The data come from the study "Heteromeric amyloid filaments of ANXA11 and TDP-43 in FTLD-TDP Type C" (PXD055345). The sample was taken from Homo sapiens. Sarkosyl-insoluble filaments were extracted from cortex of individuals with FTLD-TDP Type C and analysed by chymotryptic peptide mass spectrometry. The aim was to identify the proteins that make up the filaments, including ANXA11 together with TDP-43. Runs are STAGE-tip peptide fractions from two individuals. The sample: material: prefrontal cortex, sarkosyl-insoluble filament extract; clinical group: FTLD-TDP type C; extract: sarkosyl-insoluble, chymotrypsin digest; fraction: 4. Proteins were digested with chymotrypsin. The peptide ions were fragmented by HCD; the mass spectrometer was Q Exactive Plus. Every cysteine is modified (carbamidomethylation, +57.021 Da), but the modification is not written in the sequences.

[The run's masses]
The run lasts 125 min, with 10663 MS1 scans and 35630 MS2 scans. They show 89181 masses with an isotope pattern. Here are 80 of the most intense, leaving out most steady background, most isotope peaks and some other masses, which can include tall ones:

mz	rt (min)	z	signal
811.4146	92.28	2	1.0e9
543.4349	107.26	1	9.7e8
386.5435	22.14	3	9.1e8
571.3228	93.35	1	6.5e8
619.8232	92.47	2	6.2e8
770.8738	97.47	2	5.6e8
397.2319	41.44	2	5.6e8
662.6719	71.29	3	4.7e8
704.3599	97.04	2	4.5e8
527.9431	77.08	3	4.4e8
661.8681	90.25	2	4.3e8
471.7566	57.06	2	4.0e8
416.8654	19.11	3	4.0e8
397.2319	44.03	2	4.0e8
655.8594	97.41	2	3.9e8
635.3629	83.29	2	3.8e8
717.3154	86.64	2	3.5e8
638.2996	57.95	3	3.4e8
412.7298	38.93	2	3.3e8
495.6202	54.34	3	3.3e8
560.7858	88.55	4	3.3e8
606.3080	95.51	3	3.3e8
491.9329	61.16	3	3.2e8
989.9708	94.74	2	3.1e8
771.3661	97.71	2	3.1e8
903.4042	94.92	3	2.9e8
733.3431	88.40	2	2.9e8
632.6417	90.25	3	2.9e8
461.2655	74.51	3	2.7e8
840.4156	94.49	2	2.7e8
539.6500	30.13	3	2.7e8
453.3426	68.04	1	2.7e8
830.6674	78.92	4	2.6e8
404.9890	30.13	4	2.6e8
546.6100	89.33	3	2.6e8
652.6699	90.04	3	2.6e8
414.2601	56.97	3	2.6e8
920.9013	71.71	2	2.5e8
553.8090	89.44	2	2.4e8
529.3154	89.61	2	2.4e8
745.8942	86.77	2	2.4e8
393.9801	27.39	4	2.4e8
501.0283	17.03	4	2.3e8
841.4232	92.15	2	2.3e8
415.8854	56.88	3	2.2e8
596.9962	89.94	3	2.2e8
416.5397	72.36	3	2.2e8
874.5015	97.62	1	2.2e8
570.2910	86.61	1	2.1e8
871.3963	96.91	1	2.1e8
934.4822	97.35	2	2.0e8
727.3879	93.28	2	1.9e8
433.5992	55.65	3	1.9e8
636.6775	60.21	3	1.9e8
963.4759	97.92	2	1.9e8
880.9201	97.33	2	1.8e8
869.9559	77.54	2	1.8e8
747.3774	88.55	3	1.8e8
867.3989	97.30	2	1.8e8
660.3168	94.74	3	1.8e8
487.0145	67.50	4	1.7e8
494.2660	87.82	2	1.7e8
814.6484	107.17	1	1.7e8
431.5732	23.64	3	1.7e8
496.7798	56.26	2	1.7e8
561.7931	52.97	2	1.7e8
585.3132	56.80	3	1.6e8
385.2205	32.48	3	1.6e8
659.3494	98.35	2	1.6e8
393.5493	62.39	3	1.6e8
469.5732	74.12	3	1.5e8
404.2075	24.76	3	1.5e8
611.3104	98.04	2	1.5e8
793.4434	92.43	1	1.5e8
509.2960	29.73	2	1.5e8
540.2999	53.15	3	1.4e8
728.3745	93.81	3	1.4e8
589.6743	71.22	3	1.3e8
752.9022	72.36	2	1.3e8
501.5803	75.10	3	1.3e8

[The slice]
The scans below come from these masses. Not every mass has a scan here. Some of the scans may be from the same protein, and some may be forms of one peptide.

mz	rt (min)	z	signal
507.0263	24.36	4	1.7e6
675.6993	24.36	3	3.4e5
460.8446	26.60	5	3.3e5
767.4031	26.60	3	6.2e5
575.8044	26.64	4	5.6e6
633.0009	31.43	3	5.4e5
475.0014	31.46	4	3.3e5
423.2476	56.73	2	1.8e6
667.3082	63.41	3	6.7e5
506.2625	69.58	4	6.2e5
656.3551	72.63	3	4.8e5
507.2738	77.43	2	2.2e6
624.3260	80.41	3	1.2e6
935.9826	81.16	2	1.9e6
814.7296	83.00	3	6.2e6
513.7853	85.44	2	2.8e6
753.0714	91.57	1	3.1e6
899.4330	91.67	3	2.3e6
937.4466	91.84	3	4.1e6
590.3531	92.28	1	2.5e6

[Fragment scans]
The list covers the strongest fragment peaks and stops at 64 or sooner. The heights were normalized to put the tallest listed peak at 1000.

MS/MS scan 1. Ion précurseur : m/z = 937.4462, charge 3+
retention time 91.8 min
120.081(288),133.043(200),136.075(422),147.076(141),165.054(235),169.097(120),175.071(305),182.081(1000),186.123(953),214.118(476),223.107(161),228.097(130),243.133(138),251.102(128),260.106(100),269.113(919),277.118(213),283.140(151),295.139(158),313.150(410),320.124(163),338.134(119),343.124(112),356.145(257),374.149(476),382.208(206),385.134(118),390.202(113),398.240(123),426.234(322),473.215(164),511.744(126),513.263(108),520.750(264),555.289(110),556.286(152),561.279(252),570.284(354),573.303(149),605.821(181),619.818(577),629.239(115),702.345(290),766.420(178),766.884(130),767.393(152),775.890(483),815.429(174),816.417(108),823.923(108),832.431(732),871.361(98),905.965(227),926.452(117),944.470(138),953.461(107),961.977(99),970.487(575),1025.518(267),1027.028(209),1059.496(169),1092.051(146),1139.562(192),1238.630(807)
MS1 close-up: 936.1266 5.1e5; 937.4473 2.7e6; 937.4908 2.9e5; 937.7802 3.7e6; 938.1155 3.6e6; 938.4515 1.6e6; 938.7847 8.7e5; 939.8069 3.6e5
Potential peptides: {"NVCVSKQHSVVPSQIFELEDGTSSY": 0.99}
Source protein: Heterogeneous nuclear ribonucleoprotein L-like (HNRNPLL, Q8WVV9)
Fragment annotation: 182.081 y1 | 186.123 a2 | 269.113 y2 | 1238.630 b11 | 832.431 b15(2+) | 619.818 b11(2+) | 970.487 b17(2+) | 775.890 b14(2+) | 214.118 b2 | 374.149 b3 | 136.075 immonium Y | 313.150 int PSQ | 570.284 b10(2+) | 426.234 int PSQI | 175.071 int SS | 702.345 int PSQIFE | 120.081 immonium F | 520.750 b9(2+) | 356.145 y3 | 561.279 b10-H2O(2+) | 905.965 b16(2+) | 277.118 int FE | 1027.028 b18(2+) | 133.043 immonium C(cam) | 1139.562 b10 | 473.215 b4 | 295.139 int PSQ-H2O | 573.303 int PSQIF | 147.076 int SS-CO | 243.133 int EL | 766.884 b14-H2O(2+) | 251.102 y2-H2O | 511.744 b9-H2O(2+) | 338.134 y3-H2O | 629.239 y6 | 390.202 int IFE | 823.923 b15-NH3(2+) | 953.461 b8 | 260.106 int VC | 961.977 b17-NH3(2+) | 871.361 y8

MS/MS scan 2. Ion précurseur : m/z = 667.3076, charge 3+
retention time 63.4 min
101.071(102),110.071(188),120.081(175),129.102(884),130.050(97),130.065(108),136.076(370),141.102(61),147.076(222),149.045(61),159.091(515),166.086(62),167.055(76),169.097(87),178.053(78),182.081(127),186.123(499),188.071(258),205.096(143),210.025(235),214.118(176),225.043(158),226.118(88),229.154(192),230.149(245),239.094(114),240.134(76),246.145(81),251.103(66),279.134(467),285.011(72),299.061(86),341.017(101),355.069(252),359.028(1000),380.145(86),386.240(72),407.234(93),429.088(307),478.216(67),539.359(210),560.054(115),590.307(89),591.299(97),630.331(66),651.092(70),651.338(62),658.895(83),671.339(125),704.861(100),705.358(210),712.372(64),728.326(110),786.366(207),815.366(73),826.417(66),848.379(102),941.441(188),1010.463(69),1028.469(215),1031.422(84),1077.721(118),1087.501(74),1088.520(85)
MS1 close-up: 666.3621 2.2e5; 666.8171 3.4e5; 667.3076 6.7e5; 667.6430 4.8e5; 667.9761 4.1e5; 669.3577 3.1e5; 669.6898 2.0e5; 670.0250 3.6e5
Potential peptides: {"NVIRNDNDSWDYTKPY": 0.99}
Source protein: Heterogeneous nuclear ribonucleoprotein L-like (HNRNPLL, Q8WVV9)
Fragment annotation: 159.091 immonium W | 186.123 a2 | 279.134 y2 | 136.076 immonium Y | 1028.469 b9 | 786.366 y6 | 941.441 b8 | 214.118 b2 | 182.081 y1 | 671.339 y5 | 380.145 int DYT | 1010.463 b9-H2O | 478.216 y7-NH3(2+) | 826.417 b7 | 712.372 b6

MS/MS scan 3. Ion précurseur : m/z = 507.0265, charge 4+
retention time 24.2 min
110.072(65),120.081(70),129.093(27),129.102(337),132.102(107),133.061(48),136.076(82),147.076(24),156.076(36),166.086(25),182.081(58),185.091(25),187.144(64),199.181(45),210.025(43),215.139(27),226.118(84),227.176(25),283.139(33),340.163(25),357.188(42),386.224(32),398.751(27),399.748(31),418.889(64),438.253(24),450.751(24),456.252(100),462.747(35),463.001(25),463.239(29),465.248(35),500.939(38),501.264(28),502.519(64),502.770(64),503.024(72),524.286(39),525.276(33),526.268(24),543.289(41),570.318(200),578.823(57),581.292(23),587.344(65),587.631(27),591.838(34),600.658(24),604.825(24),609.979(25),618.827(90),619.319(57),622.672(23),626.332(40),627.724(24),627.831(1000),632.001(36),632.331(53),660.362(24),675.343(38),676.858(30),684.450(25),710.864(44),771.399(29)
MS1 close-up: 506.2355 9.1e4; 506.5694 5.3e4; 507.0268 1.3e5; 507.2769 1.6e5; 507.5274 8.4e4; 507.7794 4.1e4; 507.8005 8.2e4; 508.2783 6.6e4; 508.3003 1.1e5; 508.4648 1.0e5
Potential peptides: {"KRITRPGNTDDPSGGNKVL": 0.60, "anything else": 0.40}
Source protein: Heterogeneous nuclear ribonucleoprotein L-like (HNRNPLL, Q8WVV9), if the peptide is right
Fragment annotation: 627.831 b11(2+) | 570.318 b10(2+) | 132.102 y1 | 618.827 b11-H2O(2+) | 503.024 p-NH3(4+) 13C | 502.770 p-NH3(4+) | 502.519 p-H2O(4+) | 187.144 int IT-CO | 418.889 b11(3+) | 619.319 b11-NH3(2+) | 632.331 b18(3+) 13C | 710.864 b13-H2O(2+) | 357.188 int GGNK | 632.001 b18(3+) | 386.224 y8(2+) | 215.139 int IT | 185.091 int PS

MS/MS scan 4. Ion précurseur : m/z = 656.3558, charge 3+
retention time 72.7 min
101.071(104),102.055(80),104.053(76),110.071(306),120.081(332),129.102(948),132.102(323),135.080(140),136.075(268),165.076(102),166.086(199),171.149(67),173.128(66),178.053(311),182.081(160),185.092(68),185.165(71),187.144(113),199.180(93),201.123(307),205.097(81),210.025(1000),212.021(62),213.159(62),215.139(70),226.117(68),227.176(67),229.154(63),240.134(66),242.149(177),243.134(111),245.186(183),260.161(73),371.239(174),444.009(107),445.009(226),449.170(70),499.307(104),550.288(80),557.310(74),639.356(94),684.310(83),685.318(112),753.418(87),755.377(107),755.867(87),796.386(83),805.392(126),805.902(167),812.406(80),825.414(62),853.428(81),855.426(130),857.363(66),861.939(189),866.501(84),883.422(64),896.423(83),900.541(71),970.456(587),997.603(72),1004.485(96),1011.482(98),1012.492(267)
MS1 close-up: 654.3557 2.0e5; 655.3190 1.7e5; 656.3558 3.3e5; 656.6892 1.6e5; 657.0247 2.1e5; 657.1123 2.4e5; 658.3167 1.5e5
Potential peptides: {"ITRPGNTDDPSGGNKVLLL": 0.99}
Source protein: Heterogeneous nuclear ribonucleoprotein L-like (HNRNPLL, Q8WVV9)
Fragment annotation: 970.456 b9 | 132.102 y1 | 861.939 b17(2+) | 245.186 y2 | 371.239 b3 | 855.426 b8 | 805.392 b16(2+) | 187.144 a2 | 499.307 y10(2+) | 639.356 b6 | 755.867 b15(2+) | 796.386 b16-H2O(2+) | 853.428 b17-NH3(2+) | 997.603 y10 | 900.541 y9 | 215.139 b2 | 227.176 y2-H2O

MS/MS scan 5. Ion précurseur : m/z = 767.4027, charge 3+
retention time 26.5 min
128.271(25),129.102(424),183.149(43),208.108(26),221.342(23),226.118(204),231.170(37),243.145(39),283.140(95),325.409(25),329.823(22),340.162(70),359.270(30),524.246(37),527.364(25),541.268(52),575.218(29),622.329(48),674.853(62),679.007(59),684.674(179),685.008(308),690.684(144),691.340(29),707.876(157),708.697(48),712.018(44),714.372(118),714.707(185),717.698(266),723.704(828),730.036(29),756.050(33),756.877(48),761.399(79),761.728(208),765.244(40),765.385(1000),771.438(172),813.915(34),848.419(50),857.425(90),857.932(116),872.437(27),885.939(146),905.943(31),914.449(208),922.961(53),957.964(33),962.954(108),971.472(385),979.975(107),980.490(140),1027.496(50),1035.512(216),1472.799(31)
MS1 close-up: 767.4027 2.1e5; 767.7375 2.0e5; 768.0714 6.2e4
Potential peptides: {"STSKRITRPGNTDDPSGGNKVL": 0.90}
Source protein: Heterogeneous nuclear ribonucleoprotein L-like (HNRNPLL, Q8WVV9)
Fragment annotation: 765.385 b14(2+) | 971.472 b19(2+) | 1035.512 b20(2+) | 914.449 b18(2+) | 761.728 p-NH3(3+) | 771.438 y8 | 707.876 b13(2+) | 885.939 b17(2+) | 857.932 b16(2+) 13C | 962.954 b19-NH3(2+) | 857.425 b16(2+) | 761.399 p-H2O(3+) | 848.419 b16-H2O(2+) | 756.877 b14-NH3(2+) | 243.145 int NK | 231.170 y2 | 813.915 b15(2+) | 905.943 b18-NH3(2+) | 359.270 y3

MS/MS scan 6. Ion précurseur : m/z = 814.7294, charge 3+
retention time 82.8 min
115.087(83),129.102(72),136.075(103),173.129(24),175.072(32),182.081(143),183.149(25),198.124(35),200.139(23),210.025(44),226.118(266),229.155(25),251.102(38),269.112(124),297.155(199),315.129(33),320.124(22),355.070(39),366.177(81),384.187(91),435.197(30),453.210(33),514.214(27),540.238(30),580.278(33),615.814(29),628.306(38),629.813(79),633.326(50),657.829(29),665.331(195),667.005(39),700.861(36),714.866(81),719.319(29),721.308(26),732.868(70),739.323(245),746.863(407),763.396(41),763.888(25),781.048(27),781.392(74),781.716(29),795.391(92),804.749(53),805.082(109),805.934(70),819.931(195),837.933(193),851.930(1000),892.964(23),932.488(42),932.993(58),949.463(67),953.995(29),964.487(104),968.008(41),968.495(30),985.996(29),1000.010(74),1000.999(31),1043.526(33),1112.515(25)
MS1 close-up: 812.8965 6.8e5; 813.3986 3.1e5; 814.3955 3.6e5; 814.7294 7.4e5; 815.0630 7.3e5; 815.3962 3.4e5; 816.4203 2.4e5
Potential peptides: {"RM(ox)GSRDTPELVAYPLPQASSSY with an M+1 precursor": 0.99}
Source protein: Heterogeneous nuclear ribonucleoprotein L-like (HNRNPLL, Q8WVV9)
Fragment annotation: 851.930 b15(2+) | 746.863 b13(2+) | 226.118 int PQ | 739.323 y7 | 297.155 int PQA | 665.331 b12(2+) | 182.081 y1 | 269.112 y2 | 964.487 b17(2+) | 136.075 immonium Y | 795.391 b14(2+) | 384.187 int PQAS | 629.813 b11(2+) | 1000.010 b18(2+) | 949.463 y9 | 251.102 y2-H2O | 198.124 int PQ-CO | 580.278 b10(2+) | 1043.526 b19(2+) | 175.072 int SS | 719.319 b6 | 514.214 y5 | 721.308 y7-H2O | 1112.515 y10

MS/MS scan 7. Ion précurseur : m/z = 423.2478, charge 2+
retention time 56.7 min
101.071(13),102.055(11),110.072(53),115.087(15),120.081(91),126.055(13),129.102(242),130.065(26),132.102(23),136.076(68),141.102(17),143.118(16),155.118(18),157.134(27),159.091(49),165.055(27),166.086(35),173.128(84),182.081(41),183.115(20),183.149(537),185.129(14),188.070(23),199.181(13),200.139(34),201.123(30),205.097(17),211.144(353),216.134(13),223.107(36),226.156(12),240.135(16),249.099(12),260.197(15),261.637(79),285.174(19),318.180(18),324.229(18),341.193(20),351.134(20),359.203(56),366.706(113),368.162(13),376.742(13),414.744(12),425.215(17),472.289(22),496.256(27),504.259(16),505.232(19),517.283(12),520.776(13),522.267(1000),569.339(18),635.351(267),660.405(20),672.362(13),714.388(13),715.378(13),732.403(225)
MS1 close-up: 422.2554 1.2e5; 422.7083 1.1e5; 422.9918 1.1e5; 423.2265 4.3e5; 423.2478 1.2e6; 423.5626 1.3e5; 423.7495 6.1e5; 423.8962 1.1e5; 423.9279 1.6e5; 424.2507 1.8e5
Potential peptides: {"LPLPSRY": 0.90}
Source protein: Heterogeneous nuclear ribonucleoprotein L-like (HNRNPLL, Q8WVV9)
Fragment annotation: 522.267 y4 | 183.149 a2 | 211.144 b2 | 635.351 y5 | 732.403 y6 | 366.706 y6(2+) | 261.637 y4(2+) | 136.076 immonium Y | 182.081 y1 | 341.193 int PSR | 324.229 b3 | 318.180 y5(2+) | 425.215 y3 | 504.259 y4-H2O | 714.388 y6-H2O | 715.378 y6-NH3

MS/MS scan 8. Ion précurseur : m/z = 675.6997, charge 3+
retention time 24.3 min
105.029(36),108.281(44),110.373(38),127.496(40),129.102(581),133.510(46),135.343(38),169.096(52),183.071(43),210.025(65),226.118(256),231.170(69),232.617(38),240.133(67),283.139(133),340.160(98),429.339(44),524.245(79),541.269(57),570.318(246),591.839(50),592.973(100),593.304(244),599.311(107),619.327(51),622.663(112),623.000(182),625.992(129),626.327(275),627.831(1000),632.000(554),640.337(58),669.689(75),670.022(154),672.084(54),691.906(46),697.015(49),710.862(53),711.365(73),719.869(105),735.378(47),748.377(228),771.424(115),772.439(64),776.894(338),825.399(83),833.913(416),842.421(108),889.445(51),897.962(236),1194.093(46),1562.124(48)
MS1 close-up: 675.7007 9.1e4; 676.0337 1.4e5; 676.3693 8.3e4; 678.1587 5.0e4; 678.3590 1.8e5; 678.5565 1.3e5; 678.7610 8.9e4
Compared with scan 5, this peptide measures about 275.11 Da lighter. The peaks in common include that scan's y2 and y8. Moved by the same mass, divided by the ion's charge: that scan's b13(2+) to 570.318 (b10(2+) here), b14(2+) to 627.831 (b11(2+) here), b16(2+) to 719.869 (b13(2+) here), b17(2+) to 748.377 (b14(2+) here), b18(2+) to 776.894 (b15(2+) here).
Potential peptides: {"KRITRPGNTDDPSGGNKVL": 0.90}
Source protein: Heterogeneous nuclear ribonucleoprotein L-like (HNRNPLL, Q8WVV9)
Fragment annotation: 627.831 b11(2+) | 833.913 b16(2+) | 776.894 b15(2+) | 570.318 b10(2+) | 897.962 b17(2+) | 748.377 b14(2+) | 670.022 p-NH3(3+) | 771.424 y8 | 719.869 b13(2+) | 825.399 b16-NH3(2+) | 669.689 p-H2O(3+) | 711.365 b13-NH3(2+) | 231.170 y2 | 541.269 int PSGGNK | 710.862 b13-H2O(2+) | 889.445 b17-NH3(2+) | 619.327 b11-NH3(2+)

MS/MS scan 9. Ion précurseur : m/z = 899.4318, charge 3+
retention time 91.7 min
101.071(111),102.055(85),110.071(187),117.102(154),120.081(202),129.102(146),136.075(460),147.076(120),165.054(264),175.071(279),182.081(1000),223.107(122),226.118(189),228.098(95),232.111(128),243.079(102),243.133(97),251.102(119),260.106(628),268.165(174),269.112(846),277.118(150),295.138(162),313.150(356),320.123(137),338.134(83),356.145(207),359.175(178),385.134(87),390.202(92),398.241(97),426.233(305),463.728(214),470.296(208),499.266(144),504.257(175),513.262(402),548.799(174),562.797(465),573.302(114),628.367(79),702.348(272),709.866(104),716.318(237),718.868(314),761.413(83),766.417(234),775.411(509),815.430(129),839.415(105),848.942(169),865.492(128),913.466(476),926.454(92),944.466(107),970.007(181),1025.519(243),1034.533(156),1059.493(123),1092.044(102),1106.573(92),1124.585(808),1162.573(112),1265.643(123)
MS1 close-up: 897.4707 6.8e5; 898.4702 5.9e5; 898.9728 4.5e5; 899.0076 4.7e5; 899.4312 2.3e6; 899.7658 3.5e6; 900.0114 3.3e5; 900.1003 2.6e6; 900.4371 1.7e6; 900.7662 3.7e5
Relative to scan 1, this peptide measures about 114.04 Da lighter. The peaks in common include scan 1's y1, y2 and y3. Shifted by that mass, divided by the ion's charge: that scan's b3 to 260.106 (b2 here), b4 to 359.175 (b3 here), b8 to 839.415 (b7 here), b9(2+) to 463.728 (b8(2+) here), b10 to 1025.519 (b9 here).
Potential peptides: {"VCVSKQHSVVPSQIFELEDGTSSY": 0.99}
Source protein: Heterogeneous nuclear ribonucleoprotein L-like (HNRNPLL, Q8WVV9)
Fragment annotation: 182.081 y1 | 269.112 y2 | 1124.585 b10 | 260.106 b2 | 775.411 b14(2+) | 913.466 b16(2+) | 562.797 b10(2+) | 136.075 immonium Y | 513.262 b9(2+) | 313.150 int PSQ | 718.868 b13(2+) | 426.233 int PSQI | 175.071 int SS | 702.348 int PSQIFE | 1025.519 b9 | 463.728 b8(2+) | 356.145 y3 | 120.081 immonium F | 110.071 immonium H | 970.007 b17(2+) | 359.175 b3 | 504.257 b9-H2O(2+) | 848.942 b15(2+) | 295.138 int PSQ-H2O | 1034.533 b18(2+) | 277.118 int FE | 232.111 a2 | 147.076 int SS-CO | 251.102 y2-H2O | 573.302 int PSQIF | 1162.573 b21-NH3(2+) | 101.071 immonium Q | 839.415 b7 | 709.866 b13-H2O(2+) | 1092.044 b19(2+) | 243.133 int EL | 926.454 b8 | 390.202 int IFE | 1106.573 b10-H2O | 102.055 immonium E | 338.134 y3-H2O

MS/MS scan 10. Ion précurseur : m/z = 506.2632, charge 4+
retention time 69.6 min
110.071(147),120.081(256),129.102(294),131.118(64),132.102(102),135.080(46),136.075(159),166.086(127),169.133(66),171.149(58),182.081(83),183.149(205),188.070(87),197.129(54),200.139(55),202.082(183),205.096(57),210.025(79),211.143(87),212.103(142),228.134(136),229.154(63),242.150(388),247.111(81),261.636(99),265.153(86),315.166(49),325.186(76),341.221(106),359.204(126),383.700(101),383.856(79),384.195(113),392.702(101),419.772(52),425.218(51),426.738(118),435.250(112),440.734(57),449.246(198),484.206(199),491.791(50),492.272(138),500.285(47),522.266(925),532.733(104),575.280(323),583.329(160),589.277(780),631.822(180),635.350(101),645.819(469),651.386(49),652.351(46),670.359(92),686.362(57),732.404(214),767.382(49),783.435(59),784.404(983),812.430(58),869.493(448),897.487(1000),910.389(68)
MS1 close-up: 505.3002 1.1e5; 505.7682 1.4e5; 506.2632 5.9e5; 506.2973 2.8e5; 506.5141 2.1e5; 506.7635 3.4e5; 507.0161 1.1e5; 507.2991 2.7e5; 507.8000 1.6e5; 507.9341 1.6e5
Against scan 7, this peptide measures about 1176.54 Da heavier. Recurring here: that scan's y1, y4, y4(2+), y5 and y6.
Potential peptides: {"RHDGYGSHGPLLPLPSRY": 0.99}
Source protein: Heterogeneous nuclear ribonucleoprotein L-like (HNRNPLL, Q8WVV9)
Fragment annotation: 522.266 y4 | 589.277 b11(2+) | 645.819 b12(2+) | 732.404 y6 | 484.206 b9(2+) | 136.075 immonium Y | 110.071 immonium H | 532.733 b10(2+) | 635.350 y5 | 261.636 y4(2+) | 182.081 y1 | 910.389 b8

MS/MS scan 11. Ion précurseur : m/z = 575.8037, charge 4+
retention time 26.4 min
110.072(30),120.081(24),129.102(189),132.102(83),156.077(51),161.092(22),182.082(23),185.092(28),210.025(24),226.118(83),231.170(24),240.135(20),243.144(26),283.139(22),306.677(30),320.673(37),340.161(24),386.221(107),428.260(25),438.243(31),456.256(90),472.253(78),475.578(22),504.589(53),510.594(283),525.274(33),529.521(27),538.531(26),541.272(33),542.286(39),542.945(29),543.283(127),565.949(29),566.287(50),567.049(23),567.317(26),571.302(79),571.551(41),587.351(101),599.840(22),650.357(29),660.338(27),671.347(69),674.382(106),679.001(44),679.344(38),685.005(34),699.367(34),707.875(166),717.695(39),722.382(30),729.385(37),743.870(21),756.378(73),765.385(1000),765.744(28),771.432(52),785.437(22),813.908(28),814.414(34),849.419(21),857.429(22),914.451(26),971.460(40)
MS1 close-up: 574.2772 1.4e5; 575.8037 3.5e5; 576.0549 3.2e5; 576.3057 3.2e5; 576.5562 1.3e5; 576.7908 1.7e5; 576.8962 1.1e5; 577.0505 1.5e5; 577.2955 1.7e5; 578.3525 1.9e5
The same neutral mass as scan 5, at another charge and at about the same time. Recurring here: scan 5's b13(2+), b14(2+), b15(2+), b16(2+), b18(2+), b19(2+), y2 and y8.
Potential peptides: {"STSKRITRPGNTDDPSGGNKVL": 0.99}
Source protein: Heterogeneous nuclear ribonucleoprotein L-like (HNRNPLL, Q8WVV9)
Fragment annotation: 765.385 b14(2+) | 510.594 b14(3+) | 707.875 b13(2+) | 386.221 y8(2+) | 674.382 y7 | 587.351 y6 | 132.102 y1 | 571.302 p-H2O(4+) | 472.253 b13(3+) | 756.378 b14-H2O(2+) | 771.432 y8 | 571.551 p-NH3(4+) | 971.460 b19(2+) | 699.367 b13-NH3(2+) | 814.414 y16(2+) | 541.272 int PSGGNK | 542.945 b15(3+) | 650.357 b12(2+) | 813.908 b15(2+) | 185.092 int PS | 914.451 b18(2+) | 243.144 int NK | 231.170 y2 | 857.429 b16(2+) | 599.840 b11(2+) | 161.092 a2

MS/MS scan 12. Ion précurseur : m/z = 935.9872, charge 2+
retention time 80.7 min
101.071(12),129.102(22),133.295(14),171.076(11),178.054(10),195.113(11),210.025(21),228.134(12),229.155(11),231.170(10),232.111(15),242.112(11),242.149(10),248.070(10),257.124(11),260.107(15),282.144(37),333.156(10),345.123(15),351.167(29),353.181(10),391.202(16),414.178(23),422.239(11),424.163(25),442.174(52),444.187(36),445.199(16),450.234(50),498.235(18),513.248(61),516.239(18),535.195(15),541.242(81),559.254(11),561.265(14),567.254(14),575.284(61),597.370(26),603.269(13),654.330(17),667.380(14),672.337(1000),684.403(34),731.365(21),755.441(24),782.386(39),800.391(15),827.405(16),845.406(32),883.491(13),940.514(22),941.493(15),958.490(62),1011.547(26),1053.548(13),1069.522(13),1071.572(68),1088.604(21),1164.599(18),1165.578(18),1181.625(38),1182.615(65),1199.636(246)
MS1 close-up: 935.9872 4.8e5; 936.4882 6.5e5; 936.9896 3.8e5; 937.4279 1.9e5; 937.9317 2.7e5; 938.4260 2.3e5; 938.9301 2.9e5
Potential peptides: {"TSAGQASKNIIQPPSCVL": 0.99}
Source protein: Heterogeneous nuclear ribonucleoprotein L-like (HNRNPLL, Q8WVV9)
Fragment annotation: 672.337 y6 | 1199.636 b12 | 541.242 int PPSCV | 1071.572 b11 | 1182.615 b12-NH3 | 958.490 b10 | 575.284 y5 | 442.174 int PPSC | 782.386 y7-H2O | 1181.625 b12-H2O | 282.144 int PPS | 444.187 int PSCV | 845.406 b9 | 731.365 b8 | 516.239 b6 | 498.235 b6-H2O | 654.330 y6-H2O | 445.199 b5 | 827.405 b9-H2O | 391.202 y3 | 345.123 int PSC | 260.107 int CV | 232.111 int CV-CO | 800.391 y7 | 1053.548 b11-H2O | 603.269 b7 | 101.071 immonium Q | 228.134 int NI | 195.113 int PP | 242.112 b3-H2O | 257.124 int AGQ | 171.076 b2-H2O | 242.149 int IQ | 248.070 int SC | 231.170 y2

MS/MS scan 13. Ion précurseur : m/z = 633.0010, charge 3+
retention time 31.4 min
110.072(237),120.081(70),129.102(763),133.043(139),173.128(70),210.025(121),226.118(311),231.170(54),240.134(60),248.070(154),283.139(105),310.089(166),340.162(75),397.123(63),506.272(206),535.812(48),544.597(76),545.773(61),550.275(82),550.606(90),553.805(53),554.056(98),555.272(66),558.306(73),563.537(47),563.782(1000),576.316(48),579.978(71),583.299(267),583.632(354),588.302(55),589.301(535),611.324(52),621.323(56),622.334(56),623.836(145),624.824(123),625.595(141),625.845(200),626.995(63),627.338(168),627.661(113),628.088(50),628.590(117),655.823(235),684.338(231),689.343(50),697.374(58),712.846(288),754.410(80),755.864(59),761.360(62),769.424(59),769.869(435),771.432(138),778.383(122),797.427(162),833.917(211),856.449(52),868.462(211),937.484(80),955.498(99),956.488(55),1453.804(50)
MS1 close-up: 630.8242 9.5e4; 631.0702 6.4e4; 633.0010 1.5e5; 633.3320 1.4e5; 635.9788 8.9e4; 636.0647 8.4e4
Against scan 8, the neutral mass is about 128.10 Da lighter. Shared peaks include that scan's y2 and y8. Shifted by that mass, divided by the ion's charge: scan 8's b10(2+) to 506.272 (b9(2+) here), b11(2+) to 563.782 (b10(2+) here), b13(2+) to 655.823 (b12(2+) here), b14(2+) to 684.338 (b13(2+) here), b15(2+) to 712.846 (b14(2+) here).
Potential peptides: {"RITRPGNTDDPSGGNKVL": 0.90}
Source protein: Heterogeneous nuclear ribonucleoprotein L-like (HNRNPLL, Q8WVV9)
Fragment annotation: 563.782 b10(2+) | 769.869 b15(2+) | 712.846 b14(2+) | 655.823 b12(2+) | 684.338 b13(2+) | 833.917 b16(2+) | 868.462 y9-H2O | 506.272 b9(2+) | 771.432 y8 | 754.410 y8-NH3 | 555.272 b10-NH3(2+) | 626.995 p-H2O(3+) | 761.360 b15-NH3(2+) | 231.170 y2

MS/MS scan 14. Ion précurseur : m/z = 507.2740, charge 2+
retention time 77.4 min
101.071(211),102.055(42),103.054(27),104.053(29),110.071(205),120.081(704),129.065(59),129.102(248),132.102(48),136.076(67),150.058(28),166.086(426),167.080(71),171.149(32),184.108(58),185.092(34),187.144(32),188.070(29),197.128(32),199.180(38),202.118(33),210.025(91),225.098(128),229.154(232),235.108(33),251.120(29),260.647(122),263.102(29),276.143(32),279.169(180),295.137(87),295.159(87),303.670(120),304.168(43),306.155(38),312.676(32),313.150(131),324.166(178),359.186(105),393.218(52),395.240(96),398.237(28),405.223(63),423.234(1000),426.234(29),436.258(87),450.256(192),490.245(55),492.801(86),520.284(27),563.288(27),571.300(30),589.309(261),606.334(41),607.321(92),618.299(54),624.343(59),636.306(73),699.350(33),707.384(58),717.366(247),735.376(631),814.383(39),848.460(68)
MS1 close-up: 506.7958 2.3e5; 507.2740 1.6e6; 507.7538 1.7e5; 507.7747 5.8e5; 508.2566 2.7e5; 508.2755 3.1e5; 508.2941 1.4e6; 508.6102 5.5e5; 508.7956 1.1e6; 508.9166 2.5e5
Potential peptides: {"HSVVPSQIF": 0.99}
Source protein: Heterogeneous nuclear ribonucleoprotein L-like (HNRNPLL, Q8WVV9)
Fragment annotation: 423.234 b4 | 120.081 immonium F | 735.376 b7 | 166.086 y1 | 589.309 b6-H2O | 717.366 b7-H2O | 101.071 immonium Q | 110.071 immonium H | 279.169 y2 | 324.166 b3 | 313.150 int PSQ | 225.098 b2 | 260.647 b5(2+) | 359.186 b7-H2O(2+) | 395.240 a4 | 607.321 b6 | 295.137 int PSQ-H2O | 295.159 b6-H2O(2+) | 167.080 int PS-H2O | 848.460 b8 | 405.223 b4-H2O | 707.384 a7 | 306.155 b3-H2O | 185.092 int PS | 197.128 int VP | 426.234 int PSQI | 520.284 b5

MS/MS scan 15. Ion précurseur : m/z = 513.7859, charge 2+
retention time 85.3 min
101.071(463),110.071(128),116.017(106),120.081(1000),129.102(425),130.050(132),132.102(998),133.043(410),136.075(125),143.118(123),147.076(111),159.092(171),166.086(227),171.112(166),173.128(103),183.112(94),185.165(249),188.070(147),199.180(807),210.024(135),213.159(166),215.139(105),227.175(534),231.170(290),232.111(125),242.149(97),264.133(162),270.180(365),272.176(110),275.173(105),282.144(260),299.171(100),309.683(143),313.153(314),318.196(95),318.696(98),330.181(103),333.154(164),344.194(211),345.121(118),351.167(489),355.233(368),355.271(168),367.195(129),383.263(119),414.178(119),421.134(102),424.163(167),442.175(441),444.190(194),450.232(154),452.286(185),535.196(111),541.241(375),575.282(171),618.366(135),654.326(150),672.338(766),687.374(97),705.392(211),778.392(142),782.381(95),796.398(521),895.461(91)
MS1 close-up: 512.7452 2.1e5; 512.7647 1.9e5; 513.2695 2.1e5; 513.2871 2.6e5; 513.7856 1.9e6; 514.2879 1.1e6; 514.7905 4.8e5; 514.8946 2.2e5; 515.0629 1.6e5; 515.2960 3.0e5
Against scan 12, this peptide measures about 844.40 Da lighter. Recurring here: that scan's y2, y5 and y6. Moved by the same mass: that scan's b11 to 227.175 (b2 here), b12 to 355.233 (b3 here).
Potential peptides: {"IIQPPSCVL": 0.99}
Source protein: Heterogeneous nuclear ribonucleoprotein L-like (HNRNPLL, Q8WVV9)
Fragment annotation: 132.102 y1 | 199.180 a2 | 672.338 y6 | 227.175 b2 | 796.398 b7 | 101.071 immonium Q | 442.175 int PPSC | 133.043 immonium C(cam) | 541.241 int PPSCV | 355.233 b3 | 231.170 y2 | 282.144 int PPS | 444.190 int PSCV | 452.286 b4 | 575.282 y5 | 213.159 y2-H2O | 264.133 int PPS-H2O | 654.326 y6-H2O | 778.392 b7-H2O | 345.121 int PSC | 782.381 y7-H2O | 895.461 b8

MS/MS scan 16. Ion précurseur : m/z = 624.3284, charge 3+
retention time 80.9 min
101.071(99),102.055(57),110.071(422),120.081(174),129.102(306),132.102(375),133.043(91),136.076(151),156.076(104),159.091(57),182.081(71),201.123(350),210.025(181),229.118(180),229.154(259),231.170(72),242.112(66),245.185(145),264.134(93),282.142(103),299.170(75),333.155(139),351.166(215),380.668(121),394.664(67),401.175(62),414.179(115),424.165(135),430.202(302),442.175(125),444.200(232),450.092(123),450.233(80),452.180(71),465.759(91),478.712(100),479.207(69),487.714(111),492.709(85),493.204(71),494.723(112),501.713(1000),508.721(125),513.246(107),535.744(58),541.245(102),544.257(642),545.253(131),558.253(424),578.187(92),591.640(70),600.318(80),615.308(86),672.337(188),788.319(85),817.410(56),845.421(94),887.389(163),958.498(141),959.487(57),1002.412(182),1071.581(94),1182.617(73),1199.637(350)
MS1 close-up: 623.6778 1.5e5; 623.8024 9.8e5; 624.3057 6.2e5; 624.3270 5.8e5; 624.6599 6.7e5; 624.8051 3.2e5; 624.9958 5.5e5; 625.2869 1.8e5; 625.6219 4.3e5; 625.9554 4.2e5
The same neutral mass as scan 12, in a different charge state and at about the same time. The peaks in common include scan 12's b9, b10, b11, b12, y2 and y6.
Potential peptides: {"TSAGQASKNIIQPPSCVL": 0.90}
Source protein: Heterogeneous nuclear ribonucleoprotein L-like (HNRNPLL, Q8WVV9)
Fragment annotation: 132.102 y1 | 1199.637 b12 | 672.337 y6 | 958.498 b10 | 101.071 immonium Q | 845.421 b9 | 1071.581 b11 | 133.043 immonium C(cam) | 600.318 b12(2+) | 1182.617 b12-NH3 | 231.170 y2 | 242.112 b3-H2O

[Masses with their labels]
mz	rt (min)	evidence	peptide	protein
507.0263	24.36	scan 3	KRITRPGNTDDPSGGNKVL (uncertain)	HNRNPLL, if the peptide is right
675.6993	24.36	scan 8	KRITRPGNTDDPSGGNKVL	HNRNPLL
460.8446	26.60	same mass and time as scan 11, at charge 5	STSKRITRPGNTDDPSGGNKVL	HNRNPLL
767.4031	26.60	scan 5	STSKRITRPGNTDDPSGGNKVL	HNRNPLL
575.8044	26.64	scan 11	STSKRITRPGNTDDPSGGNKVL	HNRNPLL
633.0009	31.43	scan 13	RITRPGNTDDPSGGNKVL	HNRNPLL
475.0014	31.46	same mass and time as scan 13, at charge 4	RITRPGNTDDPSGGNKVL	HNRNPLL
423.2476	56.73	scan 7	LPLPSRY	HNRNPLL
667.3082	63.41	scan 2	NVIRNDNDSWDYTKPY	HNRNPLL
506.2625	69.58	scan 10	RHDGYGSHGPLLPLPSRY	HNRNPLL
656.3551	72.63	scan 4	ITRPGNTDDPSGGNKVLLL	HNRNPLL
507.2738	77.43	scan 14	HSVVPSQIF	HNRNPLL
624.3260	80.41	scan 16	TSAGQASKNIIQPPSCVL	HNRNPLL
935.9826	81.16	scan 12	TSAGQASKNIIQPPSCVL	HNRNPLL
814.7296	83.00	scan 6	RM(ox)GSRDTPELVAYPLPQASSSY with an M+1 precursor	HNRNPLL
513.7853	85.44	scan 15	IIQPPSCVL	HNRNPLL
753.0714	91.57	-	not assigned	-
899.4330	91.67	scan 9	VCVSKQHSVVPSQIFELEDGTSSY	HNRNPLL
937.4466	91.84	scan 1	NVCVSKQHSVVPSQIFELEDGTSSY	HNRNPLL
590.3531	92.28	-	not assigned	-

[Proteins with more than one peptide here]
- Scans 1, 2, 4, 5, 6, 7, 8, 9, 10, 11, 12, 13, 14, 15 and 16: 13 peptides of Heterogeneous nuclear ribonucleoprotein L-like (HNRNPLL, Q8WVV9). These scans cover residues 148-171, 248-263, 287-326, 403-427 and 439-456 of its 542 residues. Scan 3 may belong here too.